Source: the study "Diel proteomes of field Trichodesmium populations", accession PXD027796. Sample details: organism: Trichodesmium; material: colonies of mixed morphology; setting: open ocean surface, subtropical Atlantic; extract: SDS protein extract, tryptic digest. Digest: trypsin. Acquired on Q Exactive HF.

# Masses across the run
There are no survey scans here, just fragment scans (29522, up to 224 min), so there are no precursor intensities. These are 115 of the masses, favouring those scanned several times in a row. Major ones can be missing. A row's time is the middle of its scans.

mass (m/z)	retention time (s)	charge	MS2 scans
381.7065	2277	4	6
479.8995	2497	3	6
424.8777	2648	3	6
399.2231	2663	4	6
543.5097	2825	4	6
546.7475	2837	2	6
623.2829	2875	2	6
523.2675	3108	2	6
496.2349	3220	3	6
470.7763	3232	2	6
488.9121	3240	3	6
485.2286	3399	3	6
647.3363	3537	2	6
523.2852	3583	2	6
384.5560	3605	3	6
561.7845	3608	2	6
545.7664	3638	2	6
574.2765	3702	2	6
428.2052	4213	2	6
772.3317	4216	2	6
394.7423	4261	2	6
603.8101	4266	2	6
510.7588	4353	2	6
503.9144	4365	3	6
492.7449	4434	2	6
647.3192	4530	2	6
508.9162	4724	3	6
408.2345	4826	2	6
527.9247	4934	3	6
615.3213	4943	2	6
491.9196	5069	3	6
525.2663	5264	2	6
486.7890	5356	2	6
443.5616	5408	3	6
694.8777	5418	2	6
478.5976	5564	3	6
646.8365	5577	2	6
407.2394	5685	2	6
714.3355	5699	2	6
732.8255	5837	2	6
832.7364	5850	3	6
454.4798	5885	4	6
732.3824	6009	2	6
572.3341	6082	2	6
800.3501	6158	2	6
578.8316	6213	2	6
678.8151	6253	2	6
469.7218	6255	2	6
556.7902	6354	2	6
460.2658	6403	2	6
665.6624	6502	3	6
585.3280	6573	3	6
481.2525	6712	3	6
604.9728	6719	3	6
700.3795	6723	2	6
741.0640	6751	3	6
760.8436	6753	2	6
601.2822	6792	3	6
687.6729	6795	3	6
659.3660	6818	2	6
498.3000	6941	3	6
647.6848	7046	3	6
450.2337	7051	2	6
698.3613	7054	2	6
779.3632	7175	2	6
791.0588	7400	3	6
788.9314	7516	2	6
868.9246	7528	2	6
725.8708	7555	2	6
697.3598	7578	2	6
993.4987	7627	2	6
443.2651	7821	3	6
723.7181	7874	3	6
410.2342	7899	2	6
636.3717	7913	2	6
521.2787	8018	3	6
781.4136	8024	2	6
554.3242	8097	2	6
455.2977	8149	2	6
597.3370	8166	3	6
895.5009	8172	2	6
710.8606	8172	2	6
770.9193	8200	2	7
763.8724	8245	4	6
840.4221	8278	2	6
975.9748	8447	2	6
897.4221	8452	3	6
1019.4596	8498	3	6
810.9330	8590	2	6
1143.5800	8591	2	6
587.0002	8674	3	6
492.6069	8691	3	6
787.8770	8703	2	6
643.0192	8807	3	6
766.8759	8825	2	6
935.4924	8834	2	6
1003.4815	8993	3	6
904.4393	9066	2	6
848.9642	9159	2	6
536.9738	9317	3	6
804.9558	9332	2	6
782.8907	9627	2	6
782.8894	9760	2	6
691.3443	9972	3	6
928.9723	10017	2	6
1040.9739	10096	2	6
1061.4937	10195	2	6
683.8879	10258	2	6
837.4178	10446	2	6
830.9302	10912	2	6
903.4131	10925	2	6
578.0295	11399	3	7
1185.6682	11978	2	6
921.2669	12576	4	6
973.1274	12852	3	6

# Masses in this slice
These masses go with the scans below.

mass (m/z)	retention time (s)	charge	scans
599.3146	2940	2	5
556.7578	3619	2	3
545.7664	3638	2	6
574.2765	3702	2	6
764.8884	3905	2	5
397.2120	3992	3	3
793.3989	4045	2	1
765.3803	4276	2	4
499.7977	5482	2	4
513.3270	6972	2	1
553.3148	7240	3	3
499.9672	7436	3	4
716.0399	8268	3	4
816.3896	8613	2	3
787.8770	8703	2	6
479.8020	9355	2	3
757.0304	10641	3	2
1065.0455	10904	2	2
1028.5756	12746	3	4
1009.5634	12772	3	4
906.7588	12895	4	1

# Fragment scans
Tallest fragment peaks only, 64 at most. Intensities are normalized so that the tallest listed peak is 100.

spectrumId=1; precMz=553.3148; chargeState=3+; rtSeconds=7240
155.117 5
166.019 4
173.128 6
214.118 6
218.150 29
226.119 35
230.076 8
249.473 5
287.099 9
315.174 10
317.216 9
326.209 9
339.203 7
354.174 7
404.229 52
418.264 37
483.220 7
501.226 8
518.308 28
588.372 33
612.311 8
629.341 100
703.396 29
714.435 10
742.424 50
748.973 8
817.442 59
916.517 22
Best match: KFGAPQIVNDGITVAK (confidence 95%)
Ions assigned:
218.15,y(2) +AK
317.22,y(3) +V
418.26,y(4) +T
588.37,y(6) +GI
703.40,y(7) +D
817.44,y(8) +N
916.52,y(9) +V
404.23,b(4)
629.34,b(6) +PQ
315.17,b(6)++
742.42,b(7) +I
612.31,b(6)-NH3
714.44,a(7)
214.12,int. VN
226.12,int. PQ
230.08,int. ND
287.10,int. NDG
339.20,int. PQI

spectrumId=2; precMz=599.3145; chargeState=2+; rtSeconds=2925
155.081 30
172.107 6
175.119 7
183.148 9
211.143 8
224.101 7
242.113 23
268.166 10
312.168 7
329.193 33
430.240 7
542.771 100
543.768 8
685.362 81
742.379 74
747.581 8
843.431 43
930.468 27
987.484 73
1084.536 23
Best match: LPGSTGPGTTPGR (confidence 99%)
Ions assigned:
175.12,y(1) +R
329.19,y(3) +PG
430.24,y(4) +T
685.36,y(7) +PGT
742.38,y(8) +G
843.43,y(9) +T
930.47,y(10) +S
987.48,y(11) +G
1084.54,y(12) +P
542.77,y(12)++
211.14,b(2) +LP
268.17,b(3) +G
312.17,y(3)-NH3
183.15,a(2)
155.08,int. PG
224.10,int. PGS-H2O
242.11,int. PGS

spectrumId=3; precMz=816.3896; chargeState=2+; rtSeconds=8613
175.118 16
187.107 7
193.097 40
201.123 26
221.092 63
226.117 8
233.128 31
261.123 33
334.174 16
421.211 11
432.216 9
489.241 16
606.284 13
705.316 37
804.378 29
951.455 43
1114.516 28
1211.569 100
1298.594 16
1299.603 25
Best match: GYLSPYFVTDQE(cam)R (confidence 55%); alternatively GYLSPYFVTD(cam)QER (confidence 20%)
Ions assigned (best match):
175.12,y(1) +R
489.24,y(3) +QE(cam)
705.32,y(5) +TD
804.38,y(6) +V
951.46,y(7) +F
1114.52,y(8) +Y
1211.57,y(9) +P
606.28,y(9)++
1298.59,y(10) +S
221.09,b(2) +GY
334.17,b(3) +L
421.21,b(4) +S
193.10,a(2)
201.12,int. LS
233.13,int. PY-CO
261.12,int. PY

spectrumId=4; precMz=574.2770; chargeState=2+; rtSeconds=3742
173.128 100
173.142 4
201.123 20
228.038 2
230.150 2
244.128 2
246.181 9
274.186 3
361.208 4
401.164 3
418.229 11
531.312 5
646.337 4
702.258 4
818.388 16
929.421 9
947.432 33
Best match: TVEGDDID(cam)VK (confidence 70%)
Ions assigned:
246.18,y(2) +VK
418.23,y(3) +D(cam)
531.31,y(4) +I
646.34,y(5) +D
818.39,y(7) +GD
947.43,y(8) +E
201.12,b(2) +TV
929.42,y(8)-H2O
173.13,a(2)
401.16,int. DID(cam)

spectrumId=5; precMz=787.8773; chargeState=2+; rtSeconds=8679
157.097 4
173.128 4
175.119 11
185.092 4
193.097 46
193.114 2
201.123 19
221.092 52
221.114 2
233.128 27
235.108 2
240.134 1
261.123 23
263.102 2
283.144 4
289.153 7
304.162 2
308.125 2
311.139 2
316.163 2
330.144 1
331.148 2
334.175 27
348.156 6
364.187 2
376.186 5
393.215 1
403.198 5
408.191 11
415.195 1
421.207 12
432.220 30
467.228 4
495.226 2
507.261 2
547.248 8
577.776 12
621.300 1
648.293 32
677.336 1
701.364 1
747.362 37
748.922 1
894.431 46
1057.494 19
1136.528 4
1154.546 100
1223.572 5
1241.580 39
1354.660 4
Best match: GYLSPYFVTDQER (confidence 99%)
Ions assigned:
175.12,y(1) +R
304.16,y(2) +E
432.22,y(3) +Q
547.25,y(4) +D
648.29,y(5) +T
747.36,y(6) +V
894.43,y(7) +F
1057.49,y(8) +Y
1154.55,y(9) +P
577.78,y(9)++
1241.58,y(10) +S
1354.66,y(11) +L
221.09,b(2) +GY
334.18,b(3) +L
421.21,b(4) +S
415.20,y(3)-NH3
1136.53,y(9)-H2O
1223.57,y(10)-H2O
316.16,b(3)-H2O
403.20,b(4)-H2O
193.10,a(2)
393.22,a(4)
157.10,int. SP-CO
173.13,int. LS-CO
185.09,int. SP
201.12,int. LS
233.13,int. PY-CO
261.12,int. PY
283.14,int. YF-CO
311.14,int. YF
330.14,int. SPY-H2O
348.16,int. SPY
364.19,int. YLS
408.19,int. PYF
495.23,int. SPYF
507.26,int. PYFV

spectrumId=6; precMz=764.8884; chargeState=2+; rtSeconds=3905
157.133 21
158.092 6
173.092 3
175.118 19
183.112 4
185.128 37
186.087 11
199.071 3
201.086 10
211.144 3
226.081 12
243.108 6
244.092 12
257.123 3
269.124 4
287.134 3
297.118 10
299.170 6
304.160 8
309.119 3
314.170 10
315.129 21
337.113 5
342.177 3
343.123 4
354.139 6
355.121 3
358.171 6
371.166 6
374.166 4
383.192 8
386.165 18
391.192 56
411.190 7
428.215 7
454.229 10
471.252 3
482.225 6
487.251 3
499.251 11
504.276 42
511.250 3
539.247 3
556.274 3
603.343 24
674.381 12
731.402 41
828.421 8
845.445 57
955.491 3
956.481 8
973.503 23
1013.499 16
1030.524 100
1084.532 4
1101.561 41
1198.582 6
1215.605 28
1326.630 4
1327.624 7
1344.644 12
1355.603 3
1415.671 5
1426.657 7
Best match: IAENAGQNGAVISER (confidence 99%)
Ions assigned:
175.12,y(1) +R
304.16,y(2) +E
391.19,y(3) +S
504.28,y(4) +I
603.34,y(5) +V
674.38,y(6) +A
731.40,y(7) +G
845.45,y(8) +N
973.50,y(9) +Q
487.25,y(9)++
1030.52,y(10) +G
1101.56,y(11) +A
1215.61,y(12) +N
1344.64,y(13) +E
1415.67,y(14) +A
185.13,b(2) +IA
314.17,b(3) +E
428.22,b(4) +N
499.25,b(5) +A
556.27,b(6) +G
158.09,y(1)-NH3
287.13,y(2)-NH3
374.17,y(3)-NH3
828.42,y(8)-NH3
955.49,y(9)-H2O
956.48,y(9)-NH3
1013.50,y(10)-NH3
1084.53,y(11)-NH3
1198.58,y(12)-NH3
1326.63,y(13)-H2O
1327.62,y(13)-NH3
411.19,b(4)-NH3
482.23,b(5)-NH3
539.25,b(6)-NH3
157.13,a(2)
471.25,a(5)
173.09,int. AE-CO
186.09,int. NA
201.09,int. AE
226.08,int. EN-H2O
243.11,int. QN
244.09,int. EN
257.12,int. AGQ
297.12,int. AEN-H2O
315.13,int. AEN
342.18,int. NGAV
371.17,int. NAGQ
386.17,int. AENA

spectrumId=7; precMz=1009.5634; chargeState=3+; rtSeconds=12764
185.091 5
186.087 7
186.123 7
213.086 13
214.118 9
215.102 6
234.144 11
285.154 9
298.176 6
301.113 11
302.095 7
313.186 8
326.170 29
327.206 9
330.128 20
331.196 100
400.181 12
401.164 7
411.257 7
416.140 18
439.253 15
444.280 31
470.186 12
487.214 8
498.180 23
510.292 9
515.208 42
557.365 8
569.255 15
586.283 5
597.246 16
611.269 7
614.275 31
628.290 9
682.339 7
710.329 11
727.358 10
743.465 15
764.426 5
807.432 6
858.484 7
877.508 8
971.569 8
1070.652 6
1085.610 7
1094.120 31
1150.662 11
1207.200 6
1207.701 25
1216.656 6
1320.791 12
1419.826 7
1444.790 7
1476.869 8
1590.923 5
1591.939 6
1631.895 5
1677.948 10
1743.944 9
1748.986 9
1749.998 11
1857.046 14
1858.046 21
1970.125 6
Best match: VDDANVIIPDILASNGVIHVIDSVIIPSK (confidence 99%)
Ions assigned:
234.14,y(2) +SK
331.20,y(3) +P
444.28,y(4) +I
557.37,y(5) +I
743.47,y(7) +SV
858.48,y(8) +D
971.57,y(9) +I
1070.65,y(10) +V
1207.70,y(11) +H
1320.79,y(12) +I
1476.87,y(14) +GV
1590.92,y(15) +N
1677.95,y(16) +S
1748.99,y(17) +A
1094.12,y(21)++
1150.66,y(22)++ +I
1207.20,y(23)++ +I
215.10,b(2) +VD
330.13,b(3) +D
401.16,b(4) +A
515.21,b(5) +N
614.28,b(6) +V
727.36,b(7) +I
313.19,y(3)-H2O
1085.61,y(21)-NH3++
498.18,b(5)-NH3
597.25,b(6)-NH3
710.33,b(7)-NH3
487.21,a(5)
586.28,a(6)
185.09,int. PS
186.09,int. AN
186.12,int. NV-CO
213.09,int. PD
214.12,int. NV
285.15,int. ANV
298.18,int. IPS
301.11,int. DAN
302.10,int. DDA
326.17,int. IPD
400.18,int. DANV
411.26,int. IIPS
416.14,int. DDAN
439.25,int. IIPD
510.29,int. PDILA
1591.94,y(15) iso1
1750.00,y(17) iso1

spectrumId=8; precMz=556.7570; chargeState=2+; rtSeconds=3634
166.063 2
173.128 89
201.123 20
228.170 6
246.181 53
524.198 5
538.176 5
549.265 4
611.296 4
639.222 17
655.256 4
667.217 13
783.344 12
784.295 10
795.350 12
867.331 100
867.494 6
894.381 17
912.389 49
Best match: TVEGDDIDVK with a sodium ion in place of a proton (+21.982 Da) (unlocalised) (confidence 90%)
Ions assigned:
246.18,y(2) +VK
611.30,y(5) +D(na)ID
783.34,y(7) +GD
912.39,y(8) +E
201.12,b(2) +TV
639.22,b(6)
867.33,b(8) +ID
228.17,y(2)-H2O
894.38,y(8)-H2O
173.13,a(2)

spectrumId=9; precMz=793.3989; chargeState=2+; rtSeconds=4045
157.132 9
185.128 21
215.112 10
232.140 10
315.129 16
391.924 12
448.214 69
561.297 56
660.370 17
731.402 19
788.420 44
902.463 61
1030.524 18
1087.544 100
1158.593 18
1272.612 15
Best match: IAENAGQNGAVISE(cam)R (confidence 45%)
Ions assigned:
448.21,y(3) +SE(cam)R
561.30,y(4) +I
660.37,y(5) +V
731.40,y(6) +A
788.42,y(7) +G
902.46,y(8) +N
1030.52,y(9) +Q
1087.54,y(10) +G
185.13,b(2) +IA
157.13,a(2)
315.13,int. AEN

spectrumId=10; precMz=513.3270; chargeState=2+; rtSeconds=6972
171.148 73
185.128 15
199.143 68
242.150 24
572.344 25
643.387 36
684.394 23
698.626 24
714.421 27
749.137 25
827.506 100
Best match: VVLAAALVNR (confidence 90%)
Ions assigned:
572.34,y(5)
643.39,y(6) +A
714.42,y(7) +A
827.51,y(8) +L
199.14,b(2) +VV
171.15,a(2)
185.13,int. LA

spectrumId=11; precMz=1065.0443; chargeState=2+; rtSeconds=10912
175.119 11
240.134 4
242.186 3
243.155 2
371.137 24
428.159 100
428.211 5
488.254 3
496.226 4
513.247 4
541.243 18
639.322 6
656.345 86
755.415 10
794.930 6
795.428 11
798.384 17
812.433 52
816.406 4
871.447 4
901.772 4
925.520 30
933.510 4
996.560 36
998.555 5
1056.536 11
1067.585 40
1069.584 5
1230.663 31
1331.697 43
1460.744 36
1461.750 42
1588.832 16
Best match: C(cam)LN(-nh3)GLKETYAALGVPAGNAAR (confidence 75%)
Ions assigned:
175.12,y(1) +R
488.25,y(5)
656.35,y(7) +PA
755.42,y(8) +V
812.43,y(9) +G
925.52,y(10) +L
996.56,y(11) +A
1067.59,y(12) +A
1230.66,y(13) +Y
1331.70,y(14) +T
1460.74,y(15) +E
1588.83,y(16) +K
794.93,y(16)++
371.14,b(3) +C(cam)LN(-nh3)
428.16,b(4) +G
541.24,b(5) +L
798.38,b(7) +KE
639.32,y(7)-NH3
513.25,a(5)
1056.54,prec-NH3++
242.19,int. LK
795.43,y(16)++ iso1
1461.75,y(15) iso1

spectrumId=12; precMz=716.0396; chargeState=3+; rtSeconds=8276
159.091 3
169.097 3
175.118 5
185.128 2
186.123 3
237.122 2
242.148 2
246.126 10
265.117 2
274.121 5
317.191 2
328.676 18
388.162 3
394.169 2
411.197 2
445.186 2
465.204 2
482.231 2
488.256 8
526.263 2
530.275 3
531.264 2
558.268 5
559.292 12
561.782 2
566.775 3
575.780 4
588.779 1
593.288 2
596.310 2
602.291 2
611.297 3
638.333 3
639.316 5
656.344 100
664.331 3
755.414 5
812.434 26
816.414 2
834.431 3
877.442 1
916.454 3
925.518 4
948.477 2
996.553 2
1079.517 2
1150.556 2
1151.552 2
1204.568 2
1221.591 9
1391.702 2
Best match: C(cam)LNGLKETYAALGVPAGNAAR (confidence 99%)
Ions assigned:
175.12,y(1) +R
317.19,y(3) +AA
488.26,y(5) +GN
559.29,y(6) +A
656.34,y(7) +P
328.68,y(7)++
755.41,y(8) +V
812.43,y(9) +G
925.52,y(10) +L
996.55,y(11) +A
274.12,b(2) +C(cam)L
388.16,b(3) +N
445.19,b(4) +G
558.27,b(5) +L
916.45,b(8) +KET
1079.52,b(9) +Y
1150.56,b(10) +A
575.78,b(10)++
1221.59,b(11) +A
611.30,b(11)++
1391.70,b(13) +LG
639.32,y(7)-NH3
566.78,b(10)-H2O++
1204.57,b(11)-NH3
602.29,b(11)-H2O++
246.13,a(2)
530.28,a(5)
169.10,int. PA
185.13,int. AL
237.12,int. TY-CO
242.15,int. ALG
265.12,int. TY
411.20,int. PAGNA
482.23,int. PAGNAA
1151.55,b(10) iso1

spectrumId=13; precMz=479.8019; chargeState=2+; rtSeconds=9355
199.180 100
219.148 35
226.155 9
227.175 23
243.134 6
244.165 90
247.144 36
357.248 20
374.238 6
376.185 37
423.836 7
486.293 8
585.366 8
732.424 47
Best match: LIFVELPK (confidence 99%)
Ions assigned:
244.17,y(2) +PK
357.25,y(3) +L
486.29,y(4) +E
585.37,y(5) +V
732.42,y(6) +F
227.18,b(2) +LI
374.24,b(3) +F
226.16,y(2)-H2O
199.18,a(2)
219.15,int. FV-CO
243.13,int. EL
247.14,int. FV
376.19,int. FVE

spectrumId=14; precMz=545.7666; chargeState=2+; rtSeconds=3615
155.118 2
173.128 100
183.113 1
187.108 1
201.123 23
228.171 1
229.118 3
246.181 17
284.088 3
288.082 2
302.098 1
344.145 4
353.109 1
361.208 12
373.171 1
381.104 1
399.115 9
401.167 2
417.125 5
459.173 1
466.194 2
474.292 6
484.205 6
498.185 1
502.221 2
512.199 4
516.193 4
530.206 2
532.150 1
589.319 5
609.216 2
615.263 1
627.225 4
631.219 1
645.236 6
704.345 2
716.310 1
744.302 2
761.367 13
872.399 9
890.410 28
Compared with scan 8, this peptide measures about 21.98 Da lighter. Recurring here: scan 8's b(2) and y(2). Shifted by that mass: scan 8's y(5) to 589.32, y(7) to 761.37, y(8) to 890.41.
Best match: TVEGDDIDVK (confidence 99%)
Ions assigned:
246.18,y(2) +VK
361.21,y(3) +D
474.29,y(4) +I
589.32,y(5) +D
704.35,y(6) +D
761.37,y(7) +G
890.41,y(8) +E
201.12,b(2) +TV
228.17,y(2)-H2O
872.40,y(8)-H2O
183.11,b(2)-H2O
484.21,b(5)-H2O
173.13,a(2)
229.12,int. VE
284.09,int. EGD-H2O
288.08,int. GDD
302.10,int. EGD
344.15,int. DDI
401.17,int. VEGD
417.13,int. EGDD
459.17,int. DDID

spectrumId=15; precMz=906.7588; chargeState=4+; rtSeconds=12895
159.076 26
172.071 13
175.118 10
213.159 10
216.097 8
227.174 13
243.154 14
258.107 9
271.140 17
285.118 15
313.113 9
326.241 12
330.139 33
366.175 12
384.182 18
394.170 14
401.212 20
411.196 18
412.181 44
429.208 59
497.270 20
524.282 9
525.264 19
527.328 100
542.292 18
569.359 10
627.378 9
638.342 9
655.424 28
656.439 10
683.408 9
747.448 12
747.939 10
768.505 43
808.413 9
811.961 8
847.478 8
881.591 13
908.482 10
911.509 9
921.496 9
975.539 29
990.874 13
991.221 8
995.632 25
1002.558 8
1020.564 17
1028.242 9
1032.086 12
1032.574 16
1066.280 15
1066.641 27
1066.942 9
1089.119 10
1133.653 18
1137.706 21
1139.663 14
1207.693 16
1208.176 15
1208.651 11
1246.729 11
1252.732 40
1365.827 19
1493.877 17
Best match: SAGNVILVIDEVHTLIGAGAAEGAIDAANILKPALAR (confidence 99%)
Ions assigned:
175.12,y(1) +R
527.33,y(5)
655.42,y(6) +K
768.51,y(7) +L
881.59,y(8) +I
995.63,y(9) +N
1137.71,y(11) +AA
569.36,y(11)++
1252.73,y(12) +D
1365.83,y(13) +I
683.41,y(13)++
1493.88,y(15) +GA
747.45,y(15)++
811.96,y(16)++ +E
847.48,y(17)++ +A
911.51,y(19)++ +GA
975.54,y(21)++ +GA
1032.09,y(22)++ +I
1028.24,y(31)+++
159.08,b(2) +SA
216.10,b(3) +G
330.14,b(4) +N
429.21,b(5) +V
542.29,b(6) +I
313.11,b(4)-NH3
411.20,b(5)-H2O
412.18,b(5)-NH3
524.28,b(6)-H2O
525.26,b(6)-NH3
638.34,b(7)-NH3
401.21,a(5)
172.07,int. GN
213.16,int. VI
227.17,int. IL
258.11,int. AEG
271.14,int. GNV
326.24,int. VIL
366.18,int. EVH

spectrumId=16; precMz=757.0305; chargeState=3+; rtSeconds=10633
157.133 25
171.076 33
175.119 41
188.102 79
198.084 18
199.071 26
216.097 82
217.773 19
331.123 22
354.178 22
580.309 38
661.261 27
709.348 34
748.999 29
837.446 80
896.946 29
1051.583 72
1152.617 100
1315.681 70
Best match: NTDQQGFYYTTLKEYLER (confidence 99%)
Ions assigned:
175.12,y(1) +R
580.31,y(4) +YLE
709.35,y(5) +E
837.45,y(6) +K
1051.58,y(8) +TL
1152.62,y(9) +T
1315.68,y(10) +Y
216.10,b(2) +NT
331.12,b(3) +D
896.95,y(14)-H2O++
198.08,b(2)-H2O
199.07,b(2)-NH3
188.10,a(2)

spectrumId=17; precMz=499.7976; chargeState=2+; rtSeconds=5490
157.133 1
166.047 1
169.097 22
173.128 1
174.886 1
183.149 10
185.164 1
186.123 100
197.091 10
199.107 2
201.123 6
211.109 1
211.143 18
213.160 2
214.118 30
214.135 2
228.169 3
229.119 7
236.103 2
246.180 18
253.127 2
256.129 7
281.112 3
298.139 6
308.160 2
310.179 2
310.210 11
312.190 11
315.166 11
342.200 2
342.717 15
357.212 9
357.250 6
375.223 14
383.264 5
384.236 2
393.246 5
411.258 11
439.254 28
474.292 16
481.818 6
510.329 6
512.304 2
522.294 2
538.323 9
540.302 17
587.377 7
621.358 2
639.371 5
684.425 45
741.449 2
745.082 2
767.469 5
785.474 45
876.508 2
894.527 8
Best match: NVTPLVEVK (confidence 99%)
Ions assigned:
246.18,y(2) +VK
375.22,y(3) +E
474.29,y(4) +V
587.38,y(5) +L
684.43,y(6) +P
342.72,y(6)++
785.47,y(7) +T
393.25,y(7)++
214.12,b(2) +NV
315.17,b(3) +T
228.17,y(2)-H2O
357.21,y(3)-H2O
767.47,y(7)-H2O
384.24,y(7)-H2O++
197.09,b(2)-NH3
298.14,b(3)-NH3
186.12,a(2)
173.13,int. VT-CO
183.15,int. PL-CO
185.16,int. LV-CO
199.11,int. TP
201.12,int. VT
211.11,int. VE-H2O
211.14,int. PL
213.16,int. LV
229.12,int. VE
310.21,int. PLV
312.19,int. TPL
342.20,int. LVE
411.26,int. VTPL
439.25,int. PLVE
538.32,int. PLVEV

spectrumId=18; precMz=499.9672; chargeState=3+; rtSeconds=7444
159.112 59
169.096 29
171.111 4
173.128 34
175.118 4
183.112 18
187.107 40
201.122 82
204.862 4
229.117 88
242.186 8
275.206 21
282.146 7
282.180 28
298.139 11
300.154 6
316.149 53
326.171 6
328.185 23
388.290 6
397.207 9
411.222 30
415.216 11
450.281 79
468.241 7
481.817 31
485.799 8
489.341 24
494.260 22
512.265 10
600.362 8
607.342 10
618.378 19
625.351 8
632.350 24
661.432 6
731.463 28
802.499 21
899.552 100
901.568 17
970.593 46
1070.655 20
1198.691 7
Best match: ISVEVAPALETIKK (confidence 99%)
Ions assigned:
275.21,y(2) +KK
388.29,y(3) +I
489.34,y(4) +T
618.38,y(5) +E
731.46,y(6) +L
802.50,y(7) +A
899.55,y(8) +P
450.28,y(8)++
970.59,y(9) +A
485.80,y(9)++
1198.69,y(11) +EV
201.12,b(2) +IS
600.36,y(5)-H2O
183.11,b(2)-H2O
282.18,b(3)-H2O
411.22,b(4)-H2O
173.13,a(2)
159.11,int. SV-CO
169.10,int. AP
171.11,int. VA
187.11,int. SV
229.12,int. VE
242.19,int. IK
282.15,int. EVA-H2O
298.14,int. SVE-H2O
300.15,int. EVA
316.15,int. SVE
328.19,int. VEV
397.21,int. EVAP
415.22,int. SVEV
625.35,int. PALETI

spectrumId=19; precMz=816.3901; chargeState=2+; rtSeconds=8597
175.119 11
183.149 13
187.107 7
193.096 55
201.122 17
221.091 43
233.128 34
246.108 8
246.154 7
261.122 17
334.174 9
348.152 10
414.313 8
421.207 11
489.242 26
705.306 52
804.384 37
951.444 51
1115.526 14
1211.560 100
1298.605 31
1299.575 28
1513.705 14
Relative to scan 5, the neutral mass is about 57.03 Da heavier. Shared peaks include that scan's b(2), b(3), b(4) and y(1). Shifted by that mass: scan 5's y(3) to 489.24, y(5) to 705.31, y(6) to 804.38, y(7) to 951.44, y(9) to 1211.56.
Best match: GYLSPYFVTDQE(cam)R (confidence 70%)
Ions assigned:
175.12,y(1) +R
489.24,y(3) +QE(cam)
705.31,y(5) +TD
804.38,y(6) +V
951.44,y(7) +F
1211.56,y(9) +PY
1298.61,y(10) +S
221.09,b(2) +GY
334.17,b(3) +L
421.21,b(4) +S
193.10,a(2)
201.12,int. LS
233.13,int. PY-CO
261.12,int. PY
348.15,int. SPY

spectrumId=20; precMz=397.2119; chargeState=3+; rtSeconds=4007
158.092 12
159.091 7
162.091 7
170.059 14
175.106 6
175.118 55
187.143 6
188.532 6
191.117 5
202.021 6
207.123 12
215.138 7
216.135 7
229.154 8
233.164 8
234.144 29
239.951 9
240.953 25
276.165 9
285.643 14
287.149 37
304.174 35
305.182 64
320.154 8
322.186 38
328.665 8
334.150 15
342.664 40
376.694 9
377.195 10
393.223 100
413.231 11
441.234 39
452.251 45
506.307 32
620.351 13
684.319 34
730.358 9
Best match: FRHENIAFR (confidence 99%)
Ions assigned:
175.12,y(1) +R
322.19,y(2) +F
393.22,y(3) +A
506.31,y(4) +I
620.35,y(5) +N
304.17,b(2) +FR
441.23,b(3) +H
285.64,b(4)++ +E
684.32,b(5) +N
342.66,b(5)++
158.09,y(1)-NH3
287.15,b(2)-NH3
334.15,b(5)-NH3++

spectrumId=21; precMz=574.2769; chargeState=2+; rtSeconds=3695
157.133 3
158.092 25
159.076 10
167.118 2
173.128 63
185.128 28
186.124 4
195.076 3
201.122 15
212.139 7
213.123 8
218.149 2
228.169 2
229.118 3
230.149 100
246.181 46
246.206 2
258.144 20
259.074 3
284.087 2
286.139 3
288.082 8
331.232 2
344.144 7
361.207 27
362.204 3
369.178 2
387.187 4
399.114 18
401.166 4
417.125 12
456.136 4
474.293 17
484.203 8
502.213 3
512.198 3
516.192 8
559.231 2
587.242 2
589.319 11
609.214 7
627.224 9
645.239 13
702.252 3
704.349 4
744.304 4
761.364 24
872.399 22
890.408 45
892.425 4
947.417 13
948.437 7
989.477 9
Relative to scan 14, the neutral mass is about 57.02 Da heavier. Shared peaks include scan 14's y(2), y(3), y(4), y(5), y(6), y(7) and y(8). Shifted by that mass: that scan's b(2) to 258.14.
Best match: (cam)-TVEGDDIDVK (confidence 85%)
Ions assigned:
246.18,y(2) +VK
361.21,y(3) +D
474.29,y(4) +I
589.32,y(5) +D
704.35,y(6) +D
761.36,y(7) +G
890.41,y(8) +E
989.48,y(9) +V
159.08,b(1) +(cam)-T
258.14,b(2) +V
387.19,b(3) +E
559.23,b(5) +GD
228.17,y(2)-H2O
872.40,y(8)-H2O
369.18,b(3)-H2O
230.15,a(2)
201.12,int. VE-CO
229.12,int. VE
286.14,int. VEG
288.08,int. GDD
344.14,int. DDI
401.17,int. VEGD
417.13,int. EGDD

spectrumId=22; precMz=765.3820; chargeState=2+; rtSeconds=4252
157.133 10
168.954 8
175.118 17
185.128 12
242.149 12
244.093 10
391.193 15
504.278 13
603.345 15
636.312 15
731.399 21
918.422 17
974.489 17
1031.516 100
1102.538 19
Against scan 6, this peptide measures about 0.99 Da heavier. Shared peaks include that scan's b(2), y(1), y(3), y(4), y(5) and y(7). Shifted by that mass: scan 6's y(9) to 974.49, y(10) to 1031.52, y(11) to 1102.54.
Best match: IAENAGQN(deam)GAVISER (confidence 95%); alternatively IAENAGQ(deam)NGAVISER (confidence 5%)
Ions assigned (best match):
175.12,y(1) +R
391.19,y(3) +SE
504.28,y(4) +I
603.35,y(5) +V
731.40,y(7) +GA
974.49,y(9) +QN(deam)
1031.52,y(10) +G
1102.54,y(11) +A
185.13,b(2) +IA
157.13,a(2)
244.09,int. EN

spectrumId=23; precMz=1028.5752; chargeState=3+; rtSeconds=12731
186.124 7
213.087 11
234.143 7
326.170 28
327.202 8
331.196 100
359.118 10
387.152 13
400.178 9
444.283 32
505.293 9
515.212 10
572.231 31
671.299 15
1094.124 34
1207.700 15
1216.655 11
Best match: (cam)-VDDANVIIPDILASNGVIHVIDSVIIPSK (confidence 35%)
Ions assigned:
234.14,y(2) +SK
331.20,y(3) +P
444.28,y(4) +I
1207.70,y(11)
1094.12,y(21)++
387.15,b(3) +(cam)-VDD
572.23,b(5) +AN
671.30,b(6) +V
213.09,int. PD
326.17,int. IPD
327.20,int. NVI

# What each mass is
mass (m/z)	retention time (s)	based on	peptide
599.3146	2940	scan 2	LPGSTGPGTTPGR
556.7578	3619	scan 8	TVEGDDIDVK with a sodium ion in place of a proton (+21.982 Da); the site is not settled
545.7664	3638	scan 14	TVEGDDIDVK
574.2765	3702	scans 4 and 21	(cam)-TVEGDDIDVK
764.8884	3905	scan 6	IAENAGQNGAVISER
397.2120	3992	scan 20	FRHENIAFR
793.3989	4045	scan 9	IAENAGQNGAVISE(cam)R (only a guess)
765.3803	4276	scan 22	IAENAGQN(deam)GAVISER (site uncertain)
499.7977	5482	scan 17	NVTPLVEVK
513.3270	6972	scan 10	VVLAAALVNR
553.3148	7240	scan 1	KFGAPQIVNDGITVAK
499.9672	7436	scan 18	ISVEVAPALETIKK
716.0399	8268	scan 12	C(cam)LNGLKETYAALGVPAGNAAR
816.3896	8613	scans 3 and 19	GYLSPYFVTDQE(cam)R (uncertain)
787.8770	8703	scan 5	GYLSPYFVTDQER
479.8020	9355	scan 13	LIFVELPK
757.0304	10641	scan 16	NTDQQGFYYTTLKEYLER
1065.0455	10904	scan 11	C(cam)LN(-nh3)GLKETYAALGVPAGNAAR (uncertain)
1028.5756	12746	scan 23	(cam)-VDDANVIIPDILASNGVIHVIDSVIIPSK (only a guess)
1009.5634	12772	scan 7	VDDANVIIPDILASNGVIHVIDSVIIPSK
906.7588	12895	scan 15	SAGNVILVIDEVHTLIGAGAAEGAIDAANILKPALAR